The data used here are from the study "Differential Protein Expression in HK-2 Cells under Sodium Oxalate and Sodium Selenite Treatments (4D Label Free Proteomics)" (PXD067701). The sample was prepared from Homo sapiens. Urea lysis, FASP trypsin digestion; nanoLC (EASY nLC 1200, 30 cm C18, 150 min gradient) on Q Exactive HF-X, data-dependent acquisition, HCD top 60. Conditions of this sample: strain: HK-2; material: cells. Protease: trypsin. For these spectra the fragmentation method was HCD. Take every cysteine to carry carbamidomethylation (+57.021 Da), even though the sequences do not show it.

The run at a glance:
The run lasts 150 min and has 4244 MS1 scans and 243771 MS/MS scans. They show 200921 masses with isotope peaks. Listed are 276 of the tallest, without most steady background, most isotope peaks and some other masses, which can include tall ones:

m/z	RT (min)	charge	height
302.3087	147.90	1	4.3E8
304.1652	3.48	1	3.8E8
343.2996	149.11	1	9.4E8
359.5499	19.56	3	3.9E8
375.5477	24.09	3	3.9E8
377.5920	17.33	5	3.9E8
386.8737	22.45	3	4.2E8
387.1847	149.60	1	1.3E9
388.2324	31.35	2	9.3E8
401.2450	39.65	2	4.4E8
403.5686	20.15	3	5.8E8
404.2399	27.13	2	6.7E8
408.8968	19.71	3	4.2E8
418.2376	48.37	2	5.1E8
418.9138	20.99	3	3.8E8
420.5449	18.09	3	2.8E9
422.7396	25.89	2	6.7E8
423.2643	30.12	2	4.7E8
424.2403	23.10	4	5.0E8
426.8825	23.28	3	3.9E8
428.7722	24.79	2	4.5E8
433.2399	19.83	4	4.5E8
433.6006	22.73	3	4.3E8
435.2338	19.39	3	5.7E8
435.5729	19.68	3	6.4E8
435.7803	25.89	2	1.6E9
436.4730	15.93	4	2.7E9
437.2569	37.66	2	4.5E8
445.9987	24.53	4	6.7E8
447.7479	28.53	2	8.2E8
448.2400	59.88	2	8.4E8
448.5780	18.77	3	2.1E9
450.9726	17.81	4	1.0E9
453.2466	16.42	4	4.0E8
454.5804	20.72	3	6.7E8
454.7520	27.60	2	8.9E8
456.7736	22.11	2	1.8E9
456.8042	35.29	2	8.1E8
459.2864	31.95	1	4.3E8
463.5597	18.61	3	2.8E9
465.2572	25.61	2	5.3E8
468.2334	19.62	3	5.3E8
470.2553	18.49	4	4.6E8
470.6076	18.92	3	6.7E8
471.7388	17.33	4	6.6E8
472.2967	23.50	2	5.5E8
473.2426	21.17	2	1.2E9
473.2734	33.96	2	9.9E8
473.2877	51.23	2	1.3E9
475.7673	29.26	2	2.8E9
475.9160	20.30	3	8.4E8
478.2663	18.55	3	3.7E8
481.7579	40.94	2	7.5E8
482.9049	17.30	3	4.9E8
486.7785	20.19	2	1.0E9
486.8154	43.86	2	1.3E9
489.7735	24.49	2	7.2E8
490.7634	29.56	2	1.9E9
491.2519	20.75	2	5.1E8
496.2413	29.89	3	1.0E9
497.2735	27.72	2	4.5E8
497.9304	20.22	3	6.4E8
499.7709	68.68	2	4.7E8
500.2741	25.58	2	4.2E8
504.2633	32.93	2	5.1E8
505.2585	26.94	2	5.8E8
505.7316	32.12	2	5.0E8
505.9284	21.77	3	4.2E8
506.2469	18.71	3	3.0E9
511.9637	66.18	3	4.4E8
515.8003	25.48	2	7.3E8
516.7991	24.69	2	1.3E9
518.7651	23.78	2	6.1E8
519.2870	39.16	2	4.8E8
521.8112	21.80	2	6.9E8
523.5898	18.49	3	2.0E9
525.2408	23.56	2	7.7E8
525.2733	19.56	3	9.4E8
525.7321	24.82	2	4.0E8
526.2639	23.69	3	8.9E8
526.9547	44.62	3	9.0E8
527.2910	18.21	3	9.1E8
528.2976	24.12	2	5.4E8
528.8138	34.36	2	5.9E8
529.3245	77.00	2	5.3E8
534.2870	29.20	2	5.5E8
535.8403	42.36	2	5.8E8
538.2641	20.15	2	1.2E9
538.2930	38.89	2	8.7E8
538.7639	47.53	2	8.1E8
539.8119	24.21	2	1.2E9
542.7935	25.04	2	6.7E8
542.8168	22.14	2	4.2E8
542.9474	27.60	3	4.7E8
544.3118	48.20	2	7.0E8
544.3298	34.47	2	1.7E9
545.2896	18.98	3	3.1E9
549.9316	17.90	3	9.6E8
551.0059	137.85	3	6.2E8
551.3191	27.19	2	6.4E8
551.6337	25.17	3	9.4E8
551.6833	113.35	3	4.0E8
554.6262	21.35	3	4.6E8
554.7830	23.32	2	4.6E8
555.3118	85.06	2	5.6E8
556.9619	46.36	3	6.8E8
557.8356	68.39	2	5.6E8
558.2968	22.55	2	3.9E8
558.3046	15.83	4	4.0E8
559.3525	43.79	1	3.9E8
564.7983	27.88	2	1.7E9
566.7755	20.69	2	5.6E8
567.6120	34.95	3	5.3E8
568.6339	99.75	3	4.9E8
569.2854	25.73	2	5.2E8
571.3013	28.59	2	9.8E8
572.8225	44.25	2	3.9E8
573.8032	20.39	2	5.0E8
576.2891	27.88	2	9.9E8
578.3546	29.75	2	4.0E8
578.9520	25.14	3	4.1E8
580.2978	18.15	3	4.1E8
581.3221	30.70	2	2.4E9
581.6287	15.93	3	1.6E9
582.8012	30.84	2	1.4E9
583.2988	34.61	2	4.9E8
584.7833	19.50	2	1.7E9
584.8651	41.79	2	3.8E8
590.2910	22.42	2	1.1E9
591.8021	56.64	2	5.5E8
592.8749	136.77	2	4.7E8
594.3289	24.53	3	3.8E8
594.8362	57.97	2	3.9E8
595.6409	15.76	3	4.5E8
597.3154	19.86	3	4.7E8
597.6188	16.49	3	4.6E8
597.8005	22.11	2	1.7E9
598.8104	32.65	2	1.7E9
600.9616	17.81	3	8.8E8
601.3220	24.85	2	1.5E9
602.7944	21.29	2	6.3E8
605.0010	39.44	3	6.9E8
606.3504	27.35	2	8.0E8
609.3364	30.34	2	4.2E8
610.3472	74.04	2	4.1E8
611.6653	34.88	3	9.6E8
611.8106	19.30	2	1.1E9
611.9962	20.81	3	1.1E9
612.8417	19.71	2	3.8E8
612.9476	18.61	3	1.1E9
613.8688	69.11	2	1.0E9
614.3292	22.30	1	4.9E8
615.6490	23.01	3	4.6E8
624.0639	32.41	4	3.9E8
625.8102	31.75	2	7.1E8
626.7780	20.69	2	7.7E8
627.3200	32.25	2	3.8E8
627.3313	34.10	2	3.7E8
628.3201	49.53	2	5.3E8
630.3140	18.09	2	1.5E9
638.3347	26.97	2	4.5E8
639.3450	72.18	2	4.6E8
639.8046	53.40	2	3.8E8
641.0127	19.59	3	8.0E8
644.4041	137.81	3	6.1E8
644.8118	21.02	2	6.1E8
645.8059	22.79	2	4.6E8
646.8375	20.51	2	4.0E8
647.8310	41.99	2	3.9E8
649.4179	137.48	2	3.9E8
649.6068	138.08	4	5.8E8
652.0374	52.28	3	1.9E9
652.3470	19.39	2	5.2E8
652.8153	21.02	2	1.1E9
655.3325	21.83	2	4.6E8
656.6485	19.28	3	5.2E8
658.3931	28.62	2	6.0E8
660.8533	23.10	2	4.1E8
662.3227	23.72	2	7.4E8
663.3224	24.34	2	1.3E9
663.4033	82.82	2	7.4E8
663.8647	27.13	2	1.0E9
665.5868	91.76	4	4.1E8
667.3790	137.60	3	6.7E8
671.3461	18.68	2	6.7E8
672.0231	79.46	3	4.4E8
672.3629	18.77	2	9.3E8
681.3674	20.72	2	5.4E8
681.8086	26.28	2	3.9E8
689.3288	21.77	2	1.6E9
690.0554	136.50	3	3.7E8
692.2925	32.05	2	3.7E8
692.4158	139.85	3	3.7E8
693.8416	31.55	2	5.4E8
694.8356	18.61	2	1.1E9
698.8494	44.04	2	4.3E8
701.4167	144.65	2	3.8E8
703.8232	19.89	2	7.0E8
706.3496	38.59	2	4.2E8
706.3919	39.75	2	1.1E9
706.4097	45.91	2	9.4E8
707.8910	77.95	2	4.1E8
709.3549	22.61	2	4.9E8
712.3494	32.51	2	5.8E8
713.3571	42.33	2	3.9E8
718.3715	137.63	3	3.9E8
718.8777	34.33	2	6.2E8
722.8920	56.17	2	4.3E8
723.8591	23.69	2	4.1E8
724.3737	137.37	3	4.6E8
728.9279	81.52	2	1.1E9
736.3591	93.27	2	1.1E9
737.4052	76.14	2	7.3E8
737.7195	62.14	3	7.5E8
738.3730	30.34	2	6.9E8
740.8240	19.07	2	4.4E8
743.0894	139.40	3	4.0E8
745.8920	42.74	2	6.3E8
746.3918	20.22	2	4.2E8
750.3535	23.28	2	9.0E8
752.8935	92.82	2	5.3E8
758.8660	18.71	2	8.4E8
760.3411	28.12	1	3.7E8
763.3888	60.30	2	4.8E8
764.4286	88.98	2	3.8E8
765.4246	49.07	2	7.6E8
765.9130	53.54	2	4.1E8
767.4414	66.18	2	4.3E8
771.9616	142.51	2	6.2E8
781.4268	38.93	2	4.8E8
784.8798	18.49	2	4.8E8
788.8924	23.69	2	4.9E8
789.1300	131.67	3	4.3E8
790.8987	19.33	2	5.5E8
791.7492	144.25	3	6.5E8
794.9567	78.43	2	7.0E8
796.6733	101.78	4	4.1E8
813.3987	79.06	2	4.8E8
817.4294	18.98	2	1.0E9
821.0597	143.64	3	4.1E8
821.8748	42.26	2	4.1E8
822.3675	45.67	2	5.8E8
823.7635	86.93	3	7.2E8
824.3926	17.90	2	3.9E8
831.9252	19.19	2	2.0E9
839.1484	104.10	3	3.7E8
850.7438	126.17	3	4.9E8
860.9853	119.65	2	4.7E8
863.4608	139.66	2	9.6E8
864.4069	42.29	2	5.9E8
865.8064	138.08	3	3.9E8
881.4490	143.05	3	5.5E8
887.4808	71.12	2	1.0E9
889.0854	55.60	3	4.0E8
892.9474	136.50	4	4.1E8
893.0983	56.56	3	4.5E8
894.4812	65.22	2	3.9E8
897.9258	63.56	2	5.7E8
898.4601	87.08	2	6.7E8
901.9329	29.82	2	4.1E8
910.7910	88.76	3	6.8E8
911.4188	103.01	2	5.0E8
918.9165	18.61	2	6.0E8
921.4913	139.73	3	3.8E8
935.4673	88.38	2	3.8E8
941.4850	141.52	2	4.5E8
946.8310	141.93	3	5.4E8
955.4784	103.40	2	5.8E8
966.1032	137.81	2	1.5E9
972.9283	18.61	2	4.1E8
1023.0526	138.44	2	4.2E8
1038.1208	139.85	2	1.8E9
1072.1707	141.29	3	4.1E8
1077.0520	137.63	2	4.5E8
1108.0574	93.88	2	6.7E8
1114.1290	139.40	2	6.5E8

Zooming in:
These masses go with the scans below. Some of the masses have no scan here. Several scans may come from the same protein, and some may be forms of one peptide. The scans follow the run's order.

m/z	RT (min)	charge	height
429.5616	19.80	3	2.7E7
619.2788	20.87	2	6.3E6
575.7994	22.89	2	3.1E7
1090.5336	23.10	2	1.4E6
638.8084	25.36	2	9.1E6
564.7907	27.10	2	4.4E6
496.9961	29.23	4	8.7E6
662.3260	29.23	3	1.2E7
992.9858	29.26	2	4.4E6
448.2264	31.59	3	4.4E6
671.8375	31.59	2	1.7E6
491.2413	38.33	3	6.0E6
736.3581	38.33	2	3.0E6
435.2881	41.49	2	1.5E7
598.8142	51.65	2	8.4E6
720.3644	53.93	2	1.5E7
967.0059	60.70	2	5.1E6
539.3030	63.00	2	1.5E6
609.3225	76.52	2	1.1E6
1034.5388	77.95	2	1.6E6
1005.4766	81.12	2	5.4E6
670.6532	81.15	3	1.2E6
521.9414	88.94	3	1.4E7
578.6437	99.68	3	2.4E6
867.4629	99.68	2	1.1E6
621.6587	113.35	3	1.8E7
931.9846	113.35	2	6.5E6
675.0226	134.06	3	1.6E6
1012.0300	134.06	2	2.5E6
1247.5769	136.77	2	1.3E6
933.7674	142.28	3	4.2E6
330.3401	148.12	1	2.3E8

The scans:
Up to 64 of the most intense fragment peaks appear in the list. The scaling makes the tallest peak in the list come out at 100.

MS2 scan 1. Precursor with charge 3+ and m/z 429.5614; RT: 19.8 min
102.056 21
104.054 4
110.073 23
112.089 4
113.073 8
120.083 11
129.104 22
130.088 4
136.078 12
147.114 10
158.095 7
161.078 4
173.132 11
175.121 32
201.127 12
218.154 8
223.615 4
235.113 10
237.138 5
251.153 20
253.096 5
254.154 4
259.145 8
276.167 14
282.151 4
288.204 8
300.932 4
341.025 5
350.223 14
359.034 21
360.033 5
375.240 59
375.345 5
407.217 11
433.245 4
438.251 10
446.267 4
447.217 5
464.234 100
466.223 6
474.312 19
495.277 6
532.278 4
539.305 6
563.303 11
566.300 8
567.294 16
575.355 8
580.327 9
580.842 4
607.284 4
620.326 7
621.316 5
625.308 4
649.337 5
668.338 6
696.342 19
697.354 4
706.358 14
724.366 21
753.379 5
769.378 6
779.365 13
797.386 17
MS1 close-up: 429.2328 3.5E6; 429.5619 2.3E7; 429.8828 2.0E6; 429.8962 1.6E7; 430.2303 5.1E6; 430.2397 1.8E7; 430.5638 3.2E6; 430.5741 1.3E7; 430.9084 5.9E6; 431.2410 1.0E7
Fragment ions: [(175.121, "y(1) +R"), (276.167, "y(2) +T"), (464.234, "y(4) +GM"), (563.303, "y(5) +V"), (620.326, "y(6) +G"), (251.153, "b(2) +LH"), (350.223, "b(3) +V"), (566.300, "b(5) +TD"), (724.366, "b(7) +TG"), (158.095, "y(1)-NH3"), (259.145, "y(2)-NH3"), (223.615, "y(4)-H2O^2"), (649.337, "b(6)-H2O"), (706.358, "b(7)-H2O"), (104.054, "imm(M)"), (110.073, "imm(H)"), (112.089, "imm(R-NH3)")]
Match: LHVTDTGVGMTR
Conf.: 0.99
Next best: none found
Source protein: Endoplasmin (HSP90B1, P14625)

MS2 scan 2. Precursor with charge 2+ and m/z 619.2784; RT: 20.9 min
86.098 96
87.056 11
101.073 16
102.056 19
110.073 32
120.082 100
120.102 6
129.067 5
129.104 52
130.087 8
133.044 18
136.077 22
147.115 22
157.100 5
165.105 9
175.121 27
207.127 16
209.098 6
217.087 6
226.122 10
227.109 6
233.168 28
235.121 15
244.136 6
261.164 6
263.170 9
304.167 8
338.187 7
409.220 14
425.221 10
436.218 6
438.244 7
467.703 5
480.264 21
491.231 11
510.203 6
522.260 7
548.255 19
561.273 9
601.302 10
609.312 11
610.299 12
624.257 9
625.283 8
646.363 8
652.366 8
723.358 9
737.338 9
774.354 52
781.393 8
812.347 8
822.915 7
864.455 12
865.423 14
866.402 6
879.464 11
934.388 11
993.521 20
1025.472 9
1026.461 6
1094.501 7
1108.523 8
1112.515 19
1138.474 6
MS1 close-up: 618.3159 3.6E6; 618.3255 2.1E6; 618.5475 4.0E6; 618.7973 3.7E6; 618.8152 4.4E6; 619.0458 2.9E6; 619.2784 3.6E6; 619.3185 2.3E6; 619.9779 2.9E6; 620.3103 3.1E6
Fragment ions: [(147.115, "y(1) +K"), (491.231, "y(4) +PSC"), (548.255, "y(5) +G"), (774.354, "y(7) +PE"), (934.388, "y(8) +C"), (467.703, "y(8)^2"), (1138.474, "y(10) +GF"), (157.100, "b(2) +VG"), (304.167, "b(3) +F"), (130.087, "y(1)-NH3"), (129.104, "a(2)"), (102.056, "imm(E)"), (120.082, "imm(F)"), (133.044, "imm(C(cam))")]
Match: VGFCPEGPSCK
Conf.: 0.99
Next best: none found
Source protein: Cleavage and polyadenylation specificity factor subunit 4 (CPSF4, O95639)

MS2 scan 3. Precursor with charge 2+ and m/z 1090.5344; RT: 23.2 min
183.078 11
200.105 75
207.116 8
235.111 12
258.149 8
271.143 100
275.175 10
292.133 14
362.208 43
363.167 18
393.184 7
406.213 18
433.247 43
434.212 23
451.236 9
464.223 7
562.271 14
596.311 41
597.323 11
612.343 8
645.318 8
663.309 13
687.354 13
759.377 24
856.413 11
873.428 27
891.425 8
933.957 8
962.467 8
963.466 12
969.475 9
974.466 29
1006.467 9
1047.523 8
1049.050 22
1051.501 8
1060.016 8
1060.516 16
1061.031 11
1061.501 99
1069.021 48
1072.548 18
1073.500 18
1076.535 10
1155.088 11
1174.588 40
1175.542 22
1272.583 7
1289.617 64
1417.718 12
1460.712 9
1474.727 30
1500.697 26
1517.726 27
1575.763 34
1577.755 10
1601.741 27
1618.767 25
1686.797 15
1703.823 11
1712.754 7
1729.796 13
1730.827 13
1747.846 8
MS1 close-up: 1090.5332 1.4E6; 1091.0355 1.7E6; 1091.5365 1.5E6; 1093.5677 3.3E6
Fragment ions: [(275.175, "y(2) +QK"), (362.208, "y(3) +S"), (433.247, "y(4) +A"), (596.311, "y(5) +Y"), (759.377, "y(6) +Y"), (974.466, "y(8) +TN"), (1061.501, "y(9) +S"), (1174.588, "y(10) +I"), (1289.617, "y(11) +D"), (1460.712, "y(12) +K[+43.0058]"), (1517.726, "y(13) +G"), (1618.767, "y(14) +T"), (200.105, "b(2) +AQ"), (271.143, "b(3) +A"), (434.212, "b(4) +Y"), (562.271, "b(5) +Q"), (663.309, "b(6) +T"), (1006.467, "b(9) +GK[+43.0058]D"), (258.149, "y(2)-NH3"), (1272.583, "y(11)-NH3"), (1500.697, "y(13)-NH3"), (1601.741, "y(14)-NH3"), (183.078, "b(2)-NH3"), (873.428, "b(8)-H2O"), (645.318, "b(12)-H2O^2"), (1729.796, "b(15)-H2O"), (406.213, "a(4)"), (207.116, "internal-AY-CO"), (235.111, "internal-AY"), (292.133, "internal-YQ"), (393.184, "internal-YQT"), (464.223, "internal-AYQT")]
Match: AQAYQTGK[+43.0058]DISTNYYASQK
Conf.: 0.90
Next best: none found
Source protein: Endoplasmin (HSP90B1, P14625)

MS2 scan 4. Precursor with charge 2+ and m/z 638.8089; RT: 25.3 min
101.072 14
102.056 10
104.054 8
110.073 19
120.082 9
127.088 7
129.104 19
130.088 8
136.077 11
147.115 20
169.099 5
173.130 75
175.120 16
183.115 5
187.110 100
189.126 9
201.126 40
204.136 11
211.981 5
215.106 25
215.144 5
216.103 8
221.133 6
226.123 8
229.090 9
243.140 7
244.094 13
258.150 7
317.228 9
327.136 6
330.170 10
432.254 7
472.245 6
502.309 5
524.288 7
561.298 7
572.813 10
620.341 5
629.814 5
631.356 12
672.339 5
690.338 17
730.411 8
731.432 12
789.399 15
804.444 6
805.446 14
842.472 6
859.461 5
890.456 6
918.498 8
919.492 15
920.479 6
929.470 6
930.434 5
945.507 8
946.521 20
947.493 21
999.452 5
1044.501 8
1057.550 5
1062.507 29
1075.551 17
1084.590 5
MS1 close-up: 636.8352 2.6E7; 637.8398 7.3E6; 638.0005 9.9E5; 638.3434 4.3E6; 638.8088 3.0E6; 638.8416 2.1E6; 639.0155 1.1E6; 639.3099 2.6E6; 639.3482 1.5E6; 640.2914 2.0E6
Fragment ions: [(147.115, "y(1) +K"), (204.136, "y(2) +G"), (432.254, "y(4) +DL"), (561.298, "y(5) +E"), (690.338, "y(6) +E"), (789.399, "y(7) +V"), (890.456, "y(8) +T"), (947.493, "y(9) +G"), (1062.507, "y(10) +D"), (215.106, "b(2) +DV"), (129.104, "y(1)-H2O"), (130.088, "y(1)-NH3"), (672.339, "y(6)-H2O"), (929.470, "y(9)-H2O"), (930.434, "y(9)-NH3"), (1044.501, "y(10)-H2O"), (187.110, "a(2)"), (258.150, "internal-GTV"), (330.170, "internal-TVE"), (102.056, "imm(E)")]
Match: DVDGTVEEDLGK
Conf.: 0.99
Next best: none found
Source protein: Endoplasmin (HSP90B1, P14625)

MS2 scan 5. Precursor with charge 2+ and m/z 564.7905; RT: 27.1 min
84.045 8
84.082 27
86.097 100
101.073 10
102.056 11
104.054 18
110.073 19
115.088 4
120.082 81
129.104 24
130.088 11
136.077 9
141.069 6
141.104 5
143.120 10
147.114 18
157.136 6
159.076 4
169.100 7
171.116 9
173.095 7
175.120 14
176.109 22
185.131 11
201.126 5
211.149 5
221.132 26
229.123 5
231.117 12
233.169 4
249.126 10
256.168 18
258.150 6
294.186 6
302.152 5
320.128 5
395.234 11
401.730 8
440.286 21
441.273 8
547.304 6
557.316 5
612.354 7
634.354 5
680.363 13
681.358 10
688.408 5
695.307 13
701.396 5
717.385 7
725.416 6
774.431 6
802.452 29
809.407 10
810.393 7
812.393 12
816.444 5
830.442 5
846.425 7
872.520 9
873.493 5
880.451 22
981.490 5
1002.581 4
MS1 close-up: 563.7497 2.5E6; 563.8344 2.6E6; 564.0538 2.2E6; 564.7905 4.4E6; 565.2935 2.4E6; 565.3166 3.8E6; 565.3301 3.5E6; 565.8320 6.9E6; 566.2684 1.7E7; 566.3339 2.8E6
Fragment ions: [(147.114, "y(1) +K"), (294.186, "y(2) +F"), (395.234, "y(3) +T"), (680.363, "y(6) +GEV"), (809.407, "y(7) +E"), (880.451, "y(8) +A"), (981.490, "y(9) +T"), (249.126, "b(2) +FT"), (129.104, "y(1)-H2O"), (130.088, "y(1)-NH3"), (231.117, "b(2)-H2O"), (302.152, "b(3)-H2O"), (221.132, "a(2)"), (84.045, "imm(E-H2O)"), (84.082, "imm(K-NH3)"), (102.056, "imm(E)"), (120.082, "imm(F)")]
Match: FTAEGEVTFK
Conf.: 0.99
Next best: none found
Source protein: Endoplasmin (HSP90B1, P14625) (or a close relative)

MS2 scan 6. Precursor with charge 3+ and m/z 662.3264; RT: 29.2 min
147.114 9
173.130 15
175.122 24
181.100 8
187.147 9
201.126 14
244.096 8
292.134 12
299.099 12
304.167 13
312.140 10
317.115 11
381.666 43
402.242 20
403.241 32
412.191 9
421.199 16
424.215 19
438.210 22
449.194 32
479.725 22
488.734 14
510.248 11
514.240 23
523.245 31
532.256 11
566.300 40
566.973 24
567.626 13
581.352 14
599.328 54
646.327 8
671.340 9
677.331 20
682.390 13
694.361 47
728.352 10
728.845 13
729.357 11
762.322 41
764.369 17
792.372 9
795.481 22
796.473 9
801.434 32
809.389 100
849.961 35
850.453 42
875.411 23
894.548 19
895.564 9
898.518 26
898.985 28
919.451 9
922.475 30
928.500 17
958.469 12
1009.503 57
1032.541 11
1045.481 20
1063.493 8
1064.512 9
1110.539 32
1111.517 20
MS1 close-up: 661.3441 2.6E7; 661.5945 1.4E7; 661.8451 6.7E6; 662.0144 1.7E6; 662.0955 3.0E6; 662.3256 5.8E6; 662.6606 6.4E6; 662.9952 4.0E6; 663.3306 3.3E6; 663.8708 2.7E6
Fragment ions: [(175.122, "y(1) +R"), (304.167, "y(2) +E"), (566.300, "y(4) +YV"), (694.361, "y(5) +Q"), (809.389, "y(6) +D"), (922.475, "y(7) +L"), (1009.503, "y(8) +S"), (449.194, "b(4)"), (762.322, "b(7) +PTD"), (381.666, "b(7)^2"), (875.411, "b(8) +I"), (438.210, "b(8)^2"), (488.734, "b(9)^2 +T"), (1063.493, "b(10) +S"), (532.256, "b(10)^2"), (677.331, "y(5)-NH3"), (479.725, "b(9)-H2O^2"), (1045.481, "b(10)-H2O"), (523.245, "b(10)-H2O^2"), (421.199, "a(4)"), (173.130, "internal-SL-CO"), (201.126, "internal-SL"), (244.096, "internal-DQ"), (292.134, "internal-QY")]
Match: SSHHPTDITSLDQYVER
Conf.: 0.99
Next best: none found
Source protein: Endoplasmin (HSP90B1, P14625)

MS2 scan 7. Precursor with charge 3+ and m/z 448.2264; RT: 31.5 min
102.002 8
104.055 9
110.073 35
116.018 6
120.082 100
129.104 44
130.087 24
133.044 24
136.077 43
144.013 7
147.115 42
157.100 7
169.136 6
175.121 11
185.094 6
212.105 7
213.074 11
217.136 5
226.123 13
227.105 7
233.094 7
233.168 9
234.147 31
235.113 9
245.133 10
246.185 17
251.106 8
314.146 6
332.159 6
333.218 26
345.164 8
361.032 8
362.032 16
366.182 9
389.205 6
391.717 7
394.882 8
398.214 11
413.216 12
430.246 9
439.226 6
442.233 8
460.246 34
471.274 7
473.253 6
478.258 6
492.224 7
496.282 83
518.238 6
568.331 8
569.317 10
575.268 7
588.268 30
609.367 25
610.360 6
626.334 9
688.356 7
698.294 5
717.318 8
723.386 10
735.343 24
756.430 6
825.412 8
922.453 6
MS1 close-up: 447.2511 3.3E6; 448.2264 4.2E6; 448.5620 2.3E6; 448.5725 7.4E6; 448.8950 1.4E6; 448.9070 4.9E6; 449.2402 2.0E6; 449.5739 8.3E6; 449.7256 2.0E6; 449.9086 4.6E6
Fragment ions: [(147.115, "y(1) +K"), (234.147, "y(2) +S"), (460.246, "y(4) +PE"), (575.268, "y(5) +D"), (688.356, "y(6) +I"), (825.412, "y(7) +H"), (413.216, "y(7)^2"), (394.882, "y(10)^3 +PFL"), (518.238, "b(4)"), (129.104, "y(1)-H2O"), (130.087, "y(1)-NH3"), (442.233, "y(4)-H2O"), (133.044, "a(1)"), (366.182, "internal-HID"), (723.386, "internal-PFLHID"), (110.073, "imm(H)"), (120.082, "imm(F)")]
Match: CPFLHIDPESK
Conf.: 0.99
Next best: none found
Source protein: Cleavage and polyadenylation specificity factor subunit 4 (CPSF4, O95639)

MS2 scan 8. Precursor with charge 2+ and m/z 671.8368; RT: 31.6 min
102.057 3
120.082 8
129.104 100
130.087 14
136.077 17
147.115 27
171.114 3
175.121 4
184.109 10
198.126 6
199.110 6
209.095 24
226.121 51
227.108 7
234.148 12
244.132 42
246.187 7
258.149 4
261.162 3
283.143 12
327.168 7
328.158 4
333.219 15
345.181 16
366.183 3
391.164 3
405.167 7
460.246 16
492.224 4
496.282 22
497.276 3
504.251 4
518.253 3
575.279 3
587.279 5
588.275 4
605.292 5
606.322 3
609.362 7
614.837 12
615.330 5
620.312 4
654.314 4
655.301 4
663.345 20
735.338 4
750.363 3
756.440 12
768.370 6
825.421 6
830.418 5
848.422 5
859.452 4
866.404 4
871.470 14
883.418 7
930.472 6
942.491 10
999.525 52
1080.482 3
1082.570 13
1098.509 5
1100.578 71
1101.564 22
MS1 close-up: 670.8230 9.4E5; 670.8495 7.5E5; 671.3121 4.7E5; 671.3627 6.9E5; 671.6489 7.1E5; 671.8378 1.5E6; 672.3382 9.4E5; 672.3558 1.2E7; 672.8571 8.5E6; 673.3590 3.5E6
Same neutral mass as scan 7, in a different charge state and at about the same time. Recurring here: that scan's y(1), y(2), y(4), y(5) and y(7).
Fragment ions: [(147.115, "y(1) +K"), (234.148, "y(2) +S"), (460.246, "y(4) +PE"), (575.279, "y(5) +D"), (825.421, "y(7) +HI"), (405.167, "b(3) +CPF"), (518.253, "b(4) +L"), (655.301, "b(5) +H"), (328.158, "b(5)^2"), (883.418, "b(7) +ID"), (129.104, "y(1)-H2O"), (130.087, "y(1)-NH3"), (345.181, "y(3)-H2O"), (102.057, "imm(E)"), (120.082, "imm(F)")]
Match: CPFLHIDPESK
Conf.: 0.99
Next best: none found
Source protein: Cleavage and polyadenylation specificity factor subunit 4 (CPSF4, O95639)

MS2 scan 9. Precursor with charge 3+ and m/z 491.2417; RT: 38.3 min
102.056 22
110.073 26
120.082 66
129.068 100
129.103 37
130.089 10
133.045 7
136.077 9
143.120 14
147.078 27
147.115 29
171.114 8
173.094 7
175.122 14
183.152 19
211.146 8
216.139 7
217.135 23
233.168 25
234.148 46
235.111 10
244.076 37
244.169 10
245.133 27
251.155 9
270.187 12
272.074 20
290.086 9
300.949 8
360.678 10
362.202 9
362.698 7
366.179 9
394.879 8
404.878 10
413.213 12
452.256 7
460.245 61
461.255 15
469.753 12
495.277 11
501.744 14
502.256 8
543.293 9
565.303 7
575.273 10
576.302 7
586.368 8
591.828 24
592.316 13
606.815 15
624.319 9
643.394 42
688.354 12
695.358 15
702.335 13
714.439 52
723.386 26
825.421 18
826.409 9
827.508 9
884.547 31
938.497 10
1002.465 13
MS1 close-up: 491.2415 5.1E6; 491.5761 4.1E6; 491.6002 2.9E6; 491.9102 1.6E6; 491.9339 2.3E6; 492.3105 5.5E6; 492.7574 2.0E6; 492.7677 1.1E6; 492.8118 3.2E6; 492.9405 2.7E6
Relative to scan 8, the neutral mass is about 129.04 Da heavier. Shared peaks include that scan's y(1), y(2), y(4), y(5) and y(7).
Fragment ions: [(147.115, "y(1) +K"), (234.148, "y(2) +S"), (460.245, "y(4) +PE"), (575.273, "y(5) +D"), (688.354, "y(6) +I"), (825.421, "y(7) +H"), (413.213, "y(7)^2"), (938.497, "y(8) +L"), (469.753, "y(8)^2"), (543.293, "y(9)^2 +F"), (591.828, "y(10)^2 +P"), (394.879, "y(10)^3"), (290.086, "b(2) +EC"), (129.103, "y(1)-H2O"), (130.089, "y(1)-NH3"), (216.139, "y(2)-H2O"), (173.094, "y(3)-H2O^2"), (272.074, "b(2)-H2O"), (102.056, "a(1)"), (366.179, "internal-HID"), (495.277, "internal-PFLH"), (723.386, "internal-PFLHID"), (110.073, "imm(H)"), (120.082, "imm(F)"), (133.045, "imm(C(cam))")]
Match: ECPFLHIDPESK
Conf.: 0.99
Next best: none found
Source protein: Cleavage and polyadenylation specificity factor subunit 4 (CPSF4, O95639)

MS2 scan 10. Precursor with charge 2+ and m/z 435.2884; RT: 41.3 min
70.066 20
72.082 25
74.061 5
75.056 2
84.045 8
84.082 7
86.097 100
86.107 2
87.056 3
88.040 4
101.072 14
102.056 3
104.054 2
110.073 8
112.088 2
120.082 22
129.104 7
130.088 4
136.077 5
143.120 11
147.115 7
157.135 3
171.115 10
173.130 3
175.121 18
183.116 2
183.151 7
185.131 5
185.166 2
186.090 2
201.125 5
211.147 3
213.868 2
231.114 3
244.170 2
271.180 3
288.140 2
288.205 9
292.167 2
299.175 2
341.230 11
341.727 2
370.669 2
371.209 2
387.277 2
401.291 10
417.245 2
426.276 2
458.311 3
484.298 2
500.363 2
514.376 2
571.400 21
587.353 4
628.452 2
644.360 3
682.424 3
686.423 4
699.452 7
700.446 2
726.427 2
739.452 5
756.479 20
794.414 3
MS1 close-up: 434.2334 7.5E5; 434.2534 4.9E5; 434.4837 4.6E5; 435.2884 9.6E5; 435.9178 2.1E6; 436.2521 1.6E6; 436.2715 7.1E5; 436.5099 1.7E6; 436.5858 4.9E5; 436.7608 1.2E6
Fragment ions: [(175.121, "y(1) +R"), (288.205, "y(2) +L"), (401.291, "y(3) +L"), (514.376, "y(4) +L"), (571.400, "y(5) +G"), (699.452, "y(6) +Q"), (756.479, "y(7) +G"), (171.115, "b(2) +LG"), (299.175, "b(3) +Q"), (682.424, "y(6)-NH3"), (739.452, "y(7)-NH3"), (143.120, "a(2)"), (271.180, "a(3)"), (426.276, "p-H2O^2"), (186.090, "internal-GQ"), (84.045, "imm(Q-NH3)"), (86.097, "imm(L/I)"), (101.072, "imm(Q)"), (112.088, "imm(R-NH3)")]
Match: LGQGLLLR
Conf.: 0.99
Next best: none found
Source protein: Eukaryotic translation initiation factor 3 subunit C-like protein (EIF3CL, B5ME19) (or a close relative)

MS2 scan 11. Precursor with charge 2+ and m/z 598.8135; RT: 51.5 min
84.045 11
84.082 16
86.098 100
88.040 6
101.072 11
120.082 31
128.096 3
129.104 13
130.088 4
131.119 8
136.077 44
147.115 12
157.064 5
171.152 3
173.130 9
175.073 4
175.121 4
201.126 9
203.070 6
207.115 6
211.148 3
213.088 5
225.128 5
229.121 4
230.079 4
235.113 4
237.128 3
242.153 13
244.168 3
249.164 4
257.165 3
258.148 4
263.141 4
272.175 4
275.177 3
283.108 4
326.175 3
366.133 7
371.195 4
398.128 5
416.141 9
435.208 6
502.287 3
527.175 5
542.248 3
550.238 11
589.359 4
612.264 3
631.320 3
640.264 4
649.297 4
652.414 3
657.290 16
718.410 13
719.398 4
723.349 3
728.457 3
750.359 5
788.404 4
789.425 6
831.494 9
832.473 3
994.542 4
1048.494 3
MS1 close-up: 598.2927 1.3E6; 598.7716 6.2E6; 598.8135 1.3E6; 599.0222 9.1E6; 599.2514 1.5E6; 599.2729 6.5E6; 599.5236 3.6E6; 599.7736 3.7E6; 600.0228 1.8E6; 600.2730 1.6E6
Fragment ions: [(147.115, "y(1) +K"), (589.359, "y(5)"), (718.410, "y(6) +E"), (831.494, "y(7) +L"), (994.542, "y(8) +Y"), (203.070, "b(2) +SD"), (366.133, "b(3) +Y"), (129.104, "y(1)-H2O"), (130.088, "y(1)-NH3"), (175.073, "a(2)"), (84.045, "imm(E-H2O)"), (84.082, "imm(K-NH3)"), (86.098, "imm(L/I)"), (88.040, "imm(D)"), (136.077, "imm(Y)")]
Match: SDYLELDTIK
Conf.: 0.75
Next best: none found
Source protein: Endoplasmin (HSP90B1, P14625), if the peptide is right

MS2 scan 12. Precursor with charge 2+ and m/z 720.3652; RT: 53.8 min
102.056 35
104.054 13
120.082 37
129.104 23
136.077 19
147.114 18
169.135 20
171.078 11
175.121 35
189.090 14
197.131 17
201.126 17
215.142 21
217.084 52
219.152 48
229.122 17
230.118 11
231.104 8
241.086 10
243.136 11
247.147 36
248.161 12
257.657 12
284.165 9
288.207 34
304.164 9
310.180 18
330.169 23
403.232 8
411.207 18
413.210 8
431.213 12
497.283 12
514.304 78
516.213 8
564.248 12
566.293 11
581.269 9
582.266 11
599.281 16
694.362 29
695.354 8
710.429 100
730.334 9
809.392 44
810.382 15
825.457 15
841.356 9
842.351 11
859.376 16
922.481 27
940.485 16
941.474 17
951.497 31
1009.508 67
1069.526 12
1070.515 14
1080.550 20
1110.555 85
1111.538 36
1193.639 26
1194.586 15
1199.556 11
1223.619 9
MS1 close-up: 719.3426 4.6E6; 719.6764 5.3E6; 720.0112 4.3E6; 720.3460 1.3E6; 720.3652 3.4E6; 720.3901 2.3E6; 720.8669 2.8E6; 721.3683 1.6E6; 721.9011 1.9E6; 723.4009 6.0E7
Against scan 6, the neutral mass is about 545.24 Da lighter. Shared peaks include scan 6's y(1), y(2), y(4), y(5), y(6), y(7) and y(8). Moved by the same mass: that scan's b(7) to 217.084 (b(2) here), b(8) to 330.169 (b(3) here).
Fragment ions: [(175.121, "y(1) +R"), (304.164, "y(2) +E"), (403.232, "y(3) +V"), (566.293, "y(4) +Y"), (694.362, "y(5) +Q"), (809.392, "y(6) +D"), (922.481, "y(7) +L"), (1009.508, "y(8) +S"), (1110.555, "y(9) +T"), (1223.619, "y(10) +I"), (217.084, "b(2) +TD"), (330.169, "b(3) +I"), (431.213, "b(4) +T"), (413.210, "b(4)-H2O"), (189.090, "a(2)"), (102.056, "imm(E)"), (136.077, "imm(Y)")]
Match: TDITSLDQYVER
Conf.: 0.99
Next best: none found
Source protein: Endoplasmin (HSP90B1, P14625)

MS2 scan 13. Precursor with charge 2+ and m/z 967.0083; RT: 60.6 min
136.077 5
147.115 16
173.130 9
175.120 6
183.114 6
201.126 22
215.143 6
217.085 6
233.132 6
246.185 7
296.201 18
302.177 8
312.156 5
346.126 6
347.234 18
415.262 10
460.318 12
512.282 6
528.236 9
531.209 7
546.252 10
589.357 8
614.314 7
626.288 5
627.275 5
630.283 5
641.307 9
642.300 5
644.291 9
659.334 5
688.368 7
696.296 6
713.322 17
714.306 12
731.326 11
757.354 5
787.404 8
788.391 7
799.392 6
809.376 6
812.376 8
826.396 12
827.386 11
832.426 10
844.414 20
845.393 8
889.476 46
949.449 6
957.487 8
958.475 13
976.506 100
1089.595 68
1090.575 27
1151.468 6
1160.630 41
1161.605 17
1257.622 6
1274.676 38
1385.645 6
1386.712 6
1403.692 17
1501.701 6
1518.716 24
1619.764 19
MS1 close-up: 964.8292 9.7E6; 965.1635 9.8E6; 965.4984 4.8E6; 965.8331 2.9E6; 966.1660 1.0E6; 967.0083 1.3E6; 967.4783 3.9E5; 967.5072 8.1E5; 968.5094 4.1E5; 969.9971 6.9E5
Fragment ions: [(147.115, "y(1) +K"), (246.185, "y(2) +V"), (347.234, "y(3) +T"), (460.318, "y(4) +L"), (589.357, "y(5) +E"), (889.476, "y(8) +GNE"), (976.506, "y(9) +S"), (1089.595, "y(10) +L"), (1160.630, "y(11) +A"), (1274.676, "y(12) +N"), (201.126, "b(2) +IS"), (415.262, "b(4) +LT"), (659.334, "b(6) +DE"), (844.414, "b(8) +NA"), (183.114, "b(2)-H2O"), (296.201, "b(3)-H2O"), (512.282, "b(5)-H2O"), (826.396, "b(8)-H2O"), (827.386, "b(8)-NH3"), (173.130, "a(2)"), (215.143, "internal-LT"), (217.085, "internal-TD"), (302.177, "internal-SLT"), (346.126, "internal-TDE")]
Match: ISLTDENALSGNEELTVK
Conf.: 0.99
Next best: none found
Source protein: Endoplasmin (HSP90B1, P14625)

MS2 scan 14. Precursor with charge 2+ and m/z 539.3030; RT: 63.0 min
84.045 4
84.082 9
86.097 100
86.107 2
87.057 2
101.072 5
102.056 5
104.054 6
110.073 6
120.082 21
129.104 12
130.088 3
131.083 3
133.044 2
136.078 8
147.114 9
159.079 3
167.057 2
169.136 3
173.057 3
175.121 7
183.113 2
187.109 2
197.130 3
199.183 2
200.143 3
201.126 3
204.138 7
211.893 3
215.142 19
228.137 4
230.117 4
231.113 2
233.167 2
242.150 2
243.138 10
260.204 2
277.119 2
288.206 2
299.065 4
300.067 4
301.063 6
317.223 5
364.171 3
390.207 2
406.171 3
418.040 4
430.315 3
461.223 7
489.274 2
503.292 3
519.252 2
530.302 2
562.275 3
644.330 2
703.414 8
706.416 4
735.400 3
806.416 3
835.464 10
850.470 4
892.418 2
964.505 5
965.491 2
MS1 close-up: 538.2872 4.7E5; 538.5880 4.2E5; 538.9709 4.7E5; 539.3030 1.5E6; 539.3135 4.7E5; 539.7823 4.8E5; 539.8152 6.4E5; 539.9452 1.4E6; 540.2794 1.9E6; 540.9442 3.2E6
Fragment ions: [(147.114, "y(1) +K"), (204.138, "y(2) +G"), (317.223, "y(3) +L"), (430.315, "y(4) +L"), (706.416, "y(6) +FE"), (835.464, "y(7) +E"), (964.505, "y(8) +E"), (243.138, "b(2) +LE"), (519.252, "b(4) +EF"), (129.104, "y(1)-H2O"), (130.088, "y(1)-NH3"), (187.109, "y(2)-NH3"), (215.142, "a(2)"), (530.302, "p-H2O^2"), (277.119, "internal-EF"), (390.207, "internal-FEL"), (503.292, "internal-FELL"), (84.045, "imm(E-H2O)"), (84.082, "imm(K-NH3)"), (86.097, "imm(L/I)"), (102.056, "imm(E)"), (120.082, "imm(F)")]
Match: LEEFELLGK
Conf.: 0.99
Next best: none found
Source protein: Eukaryotic translation initiation factor 3 subunit C-like protein (EIF3CL, B5ME19) (or a close relative)

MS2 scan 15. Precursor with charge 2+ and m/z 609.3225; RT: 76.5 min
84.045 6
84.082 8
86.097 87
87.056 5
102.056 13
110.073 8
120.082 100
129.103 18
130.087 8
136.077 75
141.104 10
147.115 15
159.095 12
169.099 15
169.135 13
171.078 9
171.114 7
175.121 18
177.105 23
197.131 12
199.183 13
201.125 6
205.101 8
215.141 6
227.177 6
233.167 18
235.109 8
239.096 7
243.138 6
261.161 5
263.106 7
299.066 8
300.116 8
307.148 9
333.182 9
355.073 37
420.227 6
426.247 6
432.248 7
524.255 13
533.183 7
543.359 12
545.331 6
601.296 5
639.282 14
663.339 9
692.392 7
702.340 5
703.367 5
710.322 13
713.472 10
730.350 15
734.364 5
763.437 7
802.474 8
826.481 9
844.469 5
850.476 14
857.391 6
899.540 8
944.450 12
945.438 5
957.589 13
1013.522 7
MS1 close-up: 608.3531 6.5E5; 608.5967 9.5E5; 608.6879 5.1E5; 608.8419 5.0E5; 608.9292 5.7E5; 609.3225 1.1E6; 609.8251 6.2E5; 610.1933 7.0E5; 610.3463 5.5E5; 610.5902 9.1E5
Fragment ions: [(147.115, "y(1) +K"), (333.182, "y(3) +AD"), (432.248, "y(4) +V"), (545.331, "y(5) +L"), (692.392, "y(6) +F"), (763.437, "y(7) +A"), (850.476, "y(8) +S"), (1013.522, "y(9) +Y"), (205.101, "b(2) +GF"), (129.103, "y(1)-H2O"), (130.087, "y(1)-NH3"), (177.105, "a(2)"), (171.114, "internal-VA"), (233.167, "internal-FL-CO"), (261.161, "internal-FL"), (84.082, "imm(K-NH3)"), (86.097, "imm(L/I)"), (120.082, "imm(F)"), (136.077, "imm(Y)")]
Match: GFYSAFLVADK
Conf.: 0.98
Next best: none found
Source protein: Endoplasmin (HSP90B1, P14625)

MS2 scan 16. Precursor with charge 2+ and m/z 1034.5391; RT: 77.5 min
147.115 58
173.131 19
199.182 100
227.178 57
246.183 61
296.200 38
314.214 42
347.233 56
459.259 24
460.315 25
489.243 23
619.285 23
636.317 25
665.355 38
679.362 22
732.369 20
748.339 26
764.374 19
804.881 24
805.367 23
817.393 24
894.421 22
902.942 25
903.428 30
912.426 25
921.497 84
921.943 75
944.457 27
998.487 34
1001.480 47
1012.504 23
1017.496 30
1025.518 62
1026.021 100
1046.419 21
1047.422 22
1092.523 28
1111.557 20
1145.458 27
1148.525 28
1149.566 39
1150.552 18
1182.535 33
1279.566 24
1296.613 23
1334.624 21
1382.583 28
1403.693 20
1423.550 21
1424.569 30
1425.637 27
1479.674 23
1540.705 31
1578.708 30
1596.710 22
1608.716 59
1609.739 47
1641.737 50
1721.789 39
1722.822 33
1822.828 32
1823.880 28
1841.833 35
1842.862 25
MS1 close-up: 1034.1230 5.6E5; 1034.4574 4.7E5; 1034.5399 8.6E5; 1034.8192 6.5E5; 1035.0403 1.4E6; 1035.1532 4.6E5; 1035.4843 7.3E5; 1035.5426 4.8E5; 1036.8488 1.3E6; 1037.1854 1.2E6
Against scan 13, this peptide measures about 135.06 Da heavier. Shared peaks include scan 13's y(1), y(2), y(3) and y(4).
Fragment ions: [(147.115, "y(1) +K"), (246.183, "y(2) +V"), (347.233, "y(3) +T"), (460.315, "y(4) +L"), (1403.693, "y(13)"), (1540.705, "y(14) +D[+21.9819]"), (1641.737, "y(15) +T"), (227.178, "b(2) +LI"), (665.355, "b(6)"), (1479.674, "b(14)"), (1608.716, "b(15) +E"), (1721.789, "b(16) +L"), (1823.880, "y(17)-H2O"), (912.426, "y(17)-H2O^2"), (296.200, "b(3)-H2O"), (199.182, "a(2)"), (1025.518, "p-H2O^2"), (1026.021, "p-NH3^2")]
Match: LISLTDENALSGNEELTVK and a sodium ion in place of a proton (+21.982 Da), position not fixed by the fragments
Conf.: 0.90
Next best: none found
Source protein: Endoplasmin (HSP90B1, P14625)

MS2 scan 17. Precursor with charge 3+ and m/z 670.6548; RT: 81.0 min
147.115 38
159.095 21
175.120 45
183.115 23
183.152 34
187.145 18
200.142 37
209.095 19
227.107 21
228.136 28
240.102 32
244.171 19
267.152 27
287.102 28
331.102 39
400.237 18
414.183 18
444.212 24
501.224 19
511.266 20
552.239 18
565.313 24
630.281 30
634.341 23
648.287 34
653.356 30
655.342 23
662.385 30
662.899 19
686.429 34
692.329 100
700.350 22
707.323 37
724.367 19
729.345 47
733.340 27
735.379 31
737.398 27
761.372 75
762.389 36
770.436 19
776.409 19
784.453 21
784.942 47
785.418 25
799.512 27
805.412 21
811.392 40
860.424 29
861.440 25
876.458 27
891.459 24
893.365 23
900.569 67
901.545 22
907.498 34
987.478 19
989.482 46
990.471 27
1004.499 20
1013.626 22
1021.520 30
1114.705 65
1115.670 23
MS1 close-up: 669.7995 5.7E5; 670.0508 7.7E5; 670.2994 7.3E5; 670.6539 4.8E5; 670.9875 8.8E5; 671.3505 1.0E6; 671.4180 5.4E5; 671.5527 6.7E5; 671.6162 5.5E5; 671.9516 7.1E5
Fragment ions: [(147.115, "y(1) +K"), (692.329, "y(6)"), (805.412, "y(7) +L"), (876.458, "y(8) +A"), (1004.499, "y(9) +Q"), (227.107, "b(2) +EP"), (987.478, "y(9)-NH3"), (209.095, "b(2)-H2O"), (552.239, "b(5)-H2O")]
Match: EPVDEYCIQALPEFDGK
Conf.: 0.85
Next best: none found
Source protein: Endoplasmin (HSP90B1, P14625)

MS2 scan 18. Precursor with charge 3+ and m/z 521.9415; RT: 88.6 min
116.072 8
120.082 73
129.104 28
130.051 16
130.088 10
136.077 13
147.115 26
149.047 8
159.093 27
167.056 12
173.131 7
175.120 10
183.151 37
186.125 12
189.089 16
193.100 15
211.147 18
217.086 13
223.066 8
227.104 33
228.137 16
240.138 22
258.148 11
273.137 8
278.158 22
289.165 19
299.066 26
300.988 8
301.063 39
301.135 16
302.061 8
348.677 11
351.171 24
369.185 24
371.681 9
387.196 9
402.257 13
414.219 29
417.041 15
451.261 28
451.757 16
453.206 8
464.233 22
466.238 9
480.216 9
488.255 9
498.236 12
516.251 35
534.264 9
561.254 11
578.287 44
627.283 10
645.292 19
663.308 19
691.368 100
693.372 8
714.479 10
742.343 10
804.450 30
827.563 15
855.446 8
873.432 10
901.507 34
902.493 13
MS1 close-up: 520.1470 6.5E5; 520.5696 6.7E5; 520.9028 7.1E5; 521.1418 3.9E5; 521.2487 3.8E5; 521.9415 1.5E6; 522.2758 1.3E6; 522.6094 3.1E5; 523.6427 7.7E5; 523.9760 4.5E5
Fragment ions: [(147.115, "y(1) +K"), (278.158, "y(2) +M"), (464.233, "y(3) +W"), (578.287, "y(4) +N"), (691.368, "y(5) +L"), (804.450, "y(6) +L"), (901.507, "y(7) +P"), (451.261, "y(7)^2"), (258.148, "b(2) +EK"), (387.196, "b(3) +E"), (534.264, "b(4) +F"), (663.308, "b(5) +E"), (873.432, "b(7) +PL"), (129.104, "y(1)-H2O"), (130.088, "y(1)-NH3"), (561.254, "y(4)-NH3"), (240.138, "b(2)-H2O"), (369.185, "b(3)-H2O"), (516.251, "b(4)-H2O"), (645.292, "b(5)-H2O"), (742.343, "b(6)-H2O"), (371.681, "b(6)-H2O^2"), (855.446, "b(7)-H2O"), (183.151, "internal-PL-CO"), (211.147, "internal-PL"), (227.104, "internal-EP"), (228.137, "internal-LN"), (273.137, "internal-NW-CO"), (301.135, "internal-NW"), (414.219, "internal-LNW"), (120.082, "imm(F)"), (159.093, "imm(W)")]
Match: EKEFEPLLNWMK
Conf.: 0.99
Next best: none found
Source protein: Endoplasmin (HSP90B1, P14625)

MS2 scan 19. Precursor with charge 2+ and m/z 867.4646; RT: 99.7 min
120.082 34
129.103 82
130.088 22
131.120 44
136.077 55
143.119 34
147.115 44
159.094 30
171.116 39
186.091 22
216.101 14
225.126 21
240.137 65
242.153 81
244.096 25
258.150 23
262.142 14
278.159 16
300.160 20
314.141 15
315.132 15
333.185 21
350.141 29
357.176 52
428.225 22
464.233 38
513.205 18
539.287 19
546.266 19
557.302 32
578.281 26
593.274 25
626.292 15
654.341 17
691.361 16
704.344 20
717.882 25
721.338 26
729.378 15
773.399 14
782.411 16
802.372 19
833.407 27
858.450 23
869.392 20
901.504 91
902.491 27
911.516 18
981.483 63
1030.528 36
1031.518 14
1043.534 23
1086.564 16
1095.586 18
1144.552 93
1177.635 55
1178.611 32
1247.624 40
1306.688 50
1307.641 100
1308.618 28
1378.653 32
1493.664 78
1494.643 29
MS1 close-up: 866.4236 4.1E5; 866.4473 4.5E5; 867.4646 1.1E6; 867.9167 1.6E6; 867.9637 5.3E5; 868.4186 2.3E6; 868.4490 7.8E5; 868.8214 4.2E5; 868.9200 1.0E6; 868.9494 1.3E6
Relative to scan 18, the neutral mass is about 170.11 Da heavier. Shared peaks include that scan's y(1), y(2), y(3), y(4), y(5) and y(7). Shifted by that mass: scan 18's b(3) to 557.302 (b(5) here), b(5) to 833.407 (b(7) here), b(7) to 1043.534 (b(9) here).
Fragment ions: [(147.115, "y(1) +K"), (278.159, "y(2) +M"), (464.233, "y(3) +W"), (578.281, "y(4) +N"), (691.361, "y(5) +L"), (901.504, "y(7) +PL"), (1030.528, "y(8) +E"), (1177.635, "y(9) +F"), (717.882, "y(11)^2 +KE"), (782.411, "y(12)^2 +E"), (171.116, "b(2) +AV"), (300.160, "b(3) +E"), (557.302, "b(5) +KE"), (833.407, "b(7) +FE"), (1043.534, "b(9) +PL"), (129.103, "y(1)-H2O"), (130.088, "y(1)-NH3"), (773.399, "y(12)-H2O^2"), (539.287, "b(5)-H2O"), (143.119, "a(2)"), (858.450, "p-H2O^2"), (120.082, "imm(F)"), (159.094, "imm(W)")]
Match: AVEKEFEPLLNWMK
Conf.: 0.99
Next best: none found
Source protein: Endoplasmin (HSP90B1, P14625)

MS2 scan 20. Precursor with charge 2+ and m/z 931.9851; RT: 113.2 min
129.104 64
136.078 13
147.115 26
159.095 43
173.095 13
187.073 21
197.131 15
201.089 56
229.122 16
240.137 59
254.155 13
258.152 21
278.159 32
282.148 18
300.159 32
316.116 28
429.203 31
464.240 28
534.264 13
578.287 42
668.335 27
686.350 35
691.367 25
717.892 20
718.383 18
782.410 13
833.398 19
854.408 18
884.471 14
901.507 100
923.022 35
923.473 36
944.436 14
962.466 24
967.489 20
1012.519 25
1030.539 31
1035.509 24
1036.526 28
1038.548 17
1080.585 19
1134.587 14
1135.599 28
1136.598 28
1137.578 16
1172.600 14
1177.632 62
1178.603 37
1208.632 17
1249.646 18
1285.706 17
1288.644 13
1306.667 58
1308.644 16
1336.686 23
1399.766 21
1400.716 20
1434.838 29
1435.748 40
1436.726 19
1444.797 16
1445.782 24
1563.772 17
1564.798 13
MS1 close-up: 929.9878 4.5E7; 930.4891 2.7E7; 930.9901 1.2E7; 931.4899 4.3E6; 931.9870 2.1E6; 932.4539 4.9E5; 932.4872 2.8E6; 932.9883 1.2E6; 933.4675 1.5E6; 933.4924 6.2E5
Against scan 19, this peptide measures about 129.04 Da heavier. Shared peaks include that scan's y(2), y(3), y(4), y(5), y(7), y(9), y(11)^2 and y(12)^2. Moved by the same mass: scan 19's b(2) to 300.159 (b(3) here), b(3) to 429.203 (b(4) here), b(5) to 686.350 (b(6) here), b(7) to 962.466 (b(8) here), b(9) to 1172.600 (b(10) here).
Fragment ions: [(147.115, "y(1) +K"), (278.159, "y(2) +M"), (464.240, "y(3) +W"), (578.287, "y(4) +N"), (691.367, "y(5) +L"), (901.507, "y(7) +PL"), (1177.632, "y(9) +FE"), (1306.667, "y(10) +E"), (717.892, "y(11)^2 +K"), (782.410, "y(12)^2 +E"), (201.089, "b(2) +EA"), (300.159, "b(3) +V"), (429.203, "b(4) +E"), (686.350, "b(6) +KE"), (962.466, "b(8) +FE"), (1172.600, "b(10) +PL"), (129.104, "y(1)-H2O"), (884.471, "y(7)-NH3"), (1288.644, "y(10)-H2O"), (282.148, "b(3)-H2O"), (668.335, "b(6)-H2O"), (173.095, "a(2)"), (923.473, "p-NH3^2"), (229.122, "internal-VE"), (534.264, "internal-EKEF"), (159.095, "imm(W)")]
Match: EAVEKEFEPLLNWMK
Conf.: 0.99
Next best: none found
Source protein: Endoplasmin (HSP90B1, P14625)

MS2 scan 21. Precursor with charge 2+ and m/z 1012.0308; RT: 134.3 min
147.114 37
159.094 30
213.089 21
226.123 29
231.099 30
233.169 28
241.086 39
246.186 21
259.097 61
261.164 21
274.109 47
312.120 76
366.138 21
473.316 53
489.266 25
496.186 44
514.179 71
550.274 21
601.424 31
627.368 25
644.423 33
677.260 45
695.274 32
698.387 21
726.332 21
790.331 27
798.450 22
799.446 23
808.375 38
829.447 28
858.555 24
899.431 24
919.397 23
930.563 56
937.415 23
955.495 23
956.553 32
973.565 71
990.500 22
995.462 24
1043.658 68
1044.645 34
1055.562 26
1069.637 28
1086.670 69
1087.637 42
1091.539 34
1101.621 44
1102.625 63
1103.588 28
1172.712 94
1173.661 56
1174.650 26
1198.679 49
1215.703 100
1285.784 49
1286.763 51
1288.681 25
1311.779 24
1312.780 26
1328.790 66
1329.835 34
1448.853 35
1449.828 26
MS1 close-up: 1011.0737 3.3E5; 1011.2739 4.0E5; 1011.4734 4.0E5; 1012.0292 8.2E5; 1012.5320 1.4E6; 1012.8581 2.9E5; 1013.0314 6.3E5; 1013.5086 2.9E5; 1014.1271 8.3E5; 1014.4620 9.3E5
Fragment ions: [(147.114, "y(1) +K"), (246.186, "y(2) +V"), (473.316, "y(4) +NL"), (644.423, "y(5) +K[+43.0058]"), (858.555, "y(7) +TI"), (973.565, "y(8) +D"), (1086.670, "y(9) +L"), (1215.703, "y(10) +E"), (1328.790, "y(11) +L"), (259.097, "b(2) +EE"), (695.274, "b(6)"), (956.553, "y(8)-NH3"), (1069.637, "y(9)-NH3"), (1198.679, "y(10)-NH3"), (1311.779, "y(11)-NH3"), (241.086, "b(2)-H2O"), (312.120, "b(3)-H2O"), (514.179, "b(5)-H2O"), (677.260, "b(6)-H2O"), (790.331, "b(7)-H2O"), (919.397, "b(8)-H2O"), (231.099, "a(2)"), (274.109, "internal-ASD"), (1312.780, "y(11)-NH3+i")]
Match: EEASDYLELDTIK[+43.0058]NLVK
Conf.: 0.90
Next best: none found
Source protein: Endoplasmin (HSP90B1, P14625)

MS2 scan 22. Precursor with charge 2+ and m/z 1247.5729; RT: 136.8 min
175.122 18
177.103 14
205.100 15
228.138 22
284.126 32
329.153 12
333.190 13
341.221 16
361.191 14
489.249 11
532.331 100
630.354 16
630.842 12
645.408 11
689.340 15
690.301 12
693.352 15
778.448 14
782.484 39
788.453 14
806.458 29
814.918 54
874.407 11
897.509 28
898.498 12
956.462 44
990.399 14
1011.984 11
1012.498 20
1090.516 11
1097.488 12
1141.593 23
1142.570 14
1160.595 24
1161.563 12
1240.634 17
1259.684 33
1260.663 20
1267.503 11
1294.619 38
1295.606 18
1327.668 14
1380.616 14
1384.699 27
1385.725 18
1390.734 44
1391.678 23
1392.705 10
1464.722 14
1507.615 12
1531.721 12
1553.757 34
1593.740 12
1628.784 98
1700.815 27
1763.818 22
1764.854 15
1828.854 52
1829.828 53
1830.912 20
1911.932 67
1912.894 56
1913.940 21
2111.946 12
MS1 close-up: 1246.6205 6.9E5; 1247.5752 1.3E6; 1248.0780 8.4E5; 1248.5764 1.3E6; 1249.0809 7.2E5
Fragment ions: [(329.153, "y(2) +FY"), (689.340, "y(6)"), (874.407, "y(8) +GQ"), (990.399, "b(9)"), (1507.615, "b(14)"), (205.100, "a(2)")]
Match: MTEAQEDGQSTSELIGQFGVGFY
Conf.: 0.60
Next best: none found
Source protein: Endoplasmin (HSP90B1, P14625), if the peptide is right

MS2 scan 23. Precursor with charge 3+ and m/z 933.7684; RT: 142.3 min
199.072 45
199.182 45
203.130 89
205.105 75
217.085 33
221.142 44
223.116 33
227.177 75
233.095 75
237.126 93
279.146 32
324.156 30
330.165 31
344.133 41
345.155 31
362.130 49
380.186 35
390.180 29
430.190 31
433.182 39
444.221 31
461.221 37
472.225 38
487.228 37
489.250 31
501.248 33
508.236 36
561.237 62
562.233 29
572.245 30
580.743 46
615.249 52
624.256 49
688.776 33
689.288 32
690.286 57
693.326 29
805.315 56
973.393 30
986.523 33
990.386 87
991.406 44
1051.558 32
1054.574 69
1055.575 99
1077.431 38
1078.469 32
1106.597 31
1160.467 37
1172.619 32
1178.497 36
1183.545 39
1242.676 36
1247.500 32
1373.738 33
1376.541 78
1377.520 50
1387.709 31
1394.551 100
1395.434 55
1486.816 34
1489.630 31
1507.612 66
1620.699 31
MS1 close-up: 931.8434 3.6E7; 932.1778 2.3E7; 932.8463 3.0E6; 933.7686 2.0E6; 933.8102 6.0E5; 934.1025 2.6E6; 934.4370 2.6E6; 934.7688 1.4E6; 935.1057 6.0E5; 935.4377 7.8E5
Fragment ions: [(237.126, "y(2) +AF"), (324.156, "y(3) +S"), (487.228, "y(4) +Y"), (233.095, "b(2) +MT"), (433.182, "b(4) +EA"), (561.237, "b(5) +Q"), (690.286, "b(6) +E"), (805.315, "b(7) +D"), (990.386, "b(9) +GQ"), (1077.431, "b(10) +S"), (1178.497, "b(11) +T"), (1394.551, "b(13) +SE"), (1507.612, "b(14) +L"), (1620.699, "b(15) +I"), (1387.709, "y(13)-H2O"), (344.133, "b(3)-H2O"), (1160.467, "b(11)-H2O"), (1247.500, "b(12)-H2O"), (1376.541, "b(13)-H2O"), (1377.520, "b(13)-NH3"), (1489.630, "b(14)-H2O"), (205.105, "a(2)"), (390.180, "internal-GQFG")]
Match: MTEAQEDGQSTSELIGQFGVGFYSAF
Conf.: 0.99
Next best: none found
Source protein: Endoplasmin (HSP90B1, P14625)

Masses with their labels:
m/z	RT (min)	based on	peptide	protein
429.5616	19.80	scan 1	LHVTDTGVGMTR	HSP90B1
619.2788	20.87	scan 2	VGFCPEGPSCK	CPSF4
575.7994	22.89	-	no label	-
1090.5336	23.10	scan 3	AQAYQTGK[+43.0058]DISTNYYASQK	HSP90B1
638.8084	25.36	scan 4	DVDGTVEEDLGK	HSP90B1
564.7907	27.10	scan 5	FTAEGEVTFK	HSP90B1 (or a close relative)
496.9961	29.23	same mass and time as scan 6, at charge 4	SSHHPTDITSLDQYVER	HSP90B1
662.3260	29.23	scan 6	SSHHPTDITSLDQYVER	HSP90B1
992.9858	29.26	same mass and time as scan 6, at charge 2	SSHHPTDITSLDQYVER	HSP90B1
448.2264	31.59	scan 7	CPFLHIDPESK	CPSF4
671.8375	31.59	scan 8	CPFLHIDPESK	CPSF4
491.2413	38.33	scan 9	ECPFLHIDPESK	CPSF4
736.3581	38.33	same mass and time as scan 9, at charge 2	ECPFLHIDPESK	CPSF4
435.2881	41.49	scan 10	LGQGLLLR	EIF3CL (or a close relative)
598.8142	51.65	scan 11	SDYLELDTIK (uncertain)	HSP90B1, if the peptide is right
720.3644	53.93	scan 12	TDITSLDQYVER	HSP90B1
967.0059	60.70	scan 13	ISLTDENALSGNEELTVK	HSP90B1
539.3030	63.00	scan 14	LEEFELLGK	EIF3CL (or a close relative)
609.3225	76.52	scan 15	GFYSAFLVADK	HSP90B1
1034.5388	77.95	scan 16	LISLTDENALSGNEELTVK with a sodium ion in place of a proton (+21.982 Da) (unlocalised)	HSP90B1
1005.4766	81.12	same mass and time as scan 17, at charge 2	EPVDEYCIQALPEFDGK	HSP90B1
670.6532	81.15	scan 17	EPVDEYCIQALPEFDGK	HSP90B1
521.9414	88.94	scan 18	EKEFEPLLNWMK	HSP90B1
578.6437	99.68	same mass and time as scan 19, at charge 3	AVEKEFEPLLNWMK	HSP90B1
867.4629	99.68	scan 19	AVEKEFEPLLNWMK	HSP90B1
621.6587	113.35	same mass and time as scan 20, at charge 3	EAVEKEFEPLLNWMK	HSP90B1
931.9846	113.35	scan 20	EAVEKEFEPLLNWMK	HSP90B1
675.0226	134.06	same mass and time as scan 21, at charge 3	EEASDYLELDTIK[+43.0058]NLVK	HSP90B1
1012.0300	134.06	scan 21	EEASDYLELDTIK[+43.0058]NLVK	HSP90B1
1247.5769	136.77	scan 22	MTEAQEDGQSTSELIGQFGVGFY (uncertain)	HSP90B1, if the peptide is right
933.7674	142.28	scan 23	MTEAQEDGQSTSELIGQFGVGFYSAF	HSP90B1
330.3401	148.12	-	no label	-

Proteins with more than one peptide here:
- Scans 1, 3, 4, 5, 6, 12, 13, 15, 16, 17, 18, 19, 20, 21 and 23: 15 peptides of Endoplasmin (HSP90B1, P14625). These scans cover residues 26-37, 117-135, 145-156, 178-208, 253-269, 375-384, 514-530, 570-586, 609-623 and 664-682 of its 803 residues. 1 of the peptides could also come from a close relative. Scans 11 and 22 may belong here too.
- Scans 2, 7, 8 and 9: 3 peptides of Cleavage and polyadenylation specificity factor subunit 4 (CPSF4, O95639). These scans cover residues 109-120 and 153-163 of its 269 residues.
- Scans 10 and 14: 2 peptides of Eukaryotic translation initiation factor 3 subunit C-like protein (EIF3CL, B5ME19). These scans cover residues 80-88 and 647-654 of its 914 residues. Each could also come from a close relative.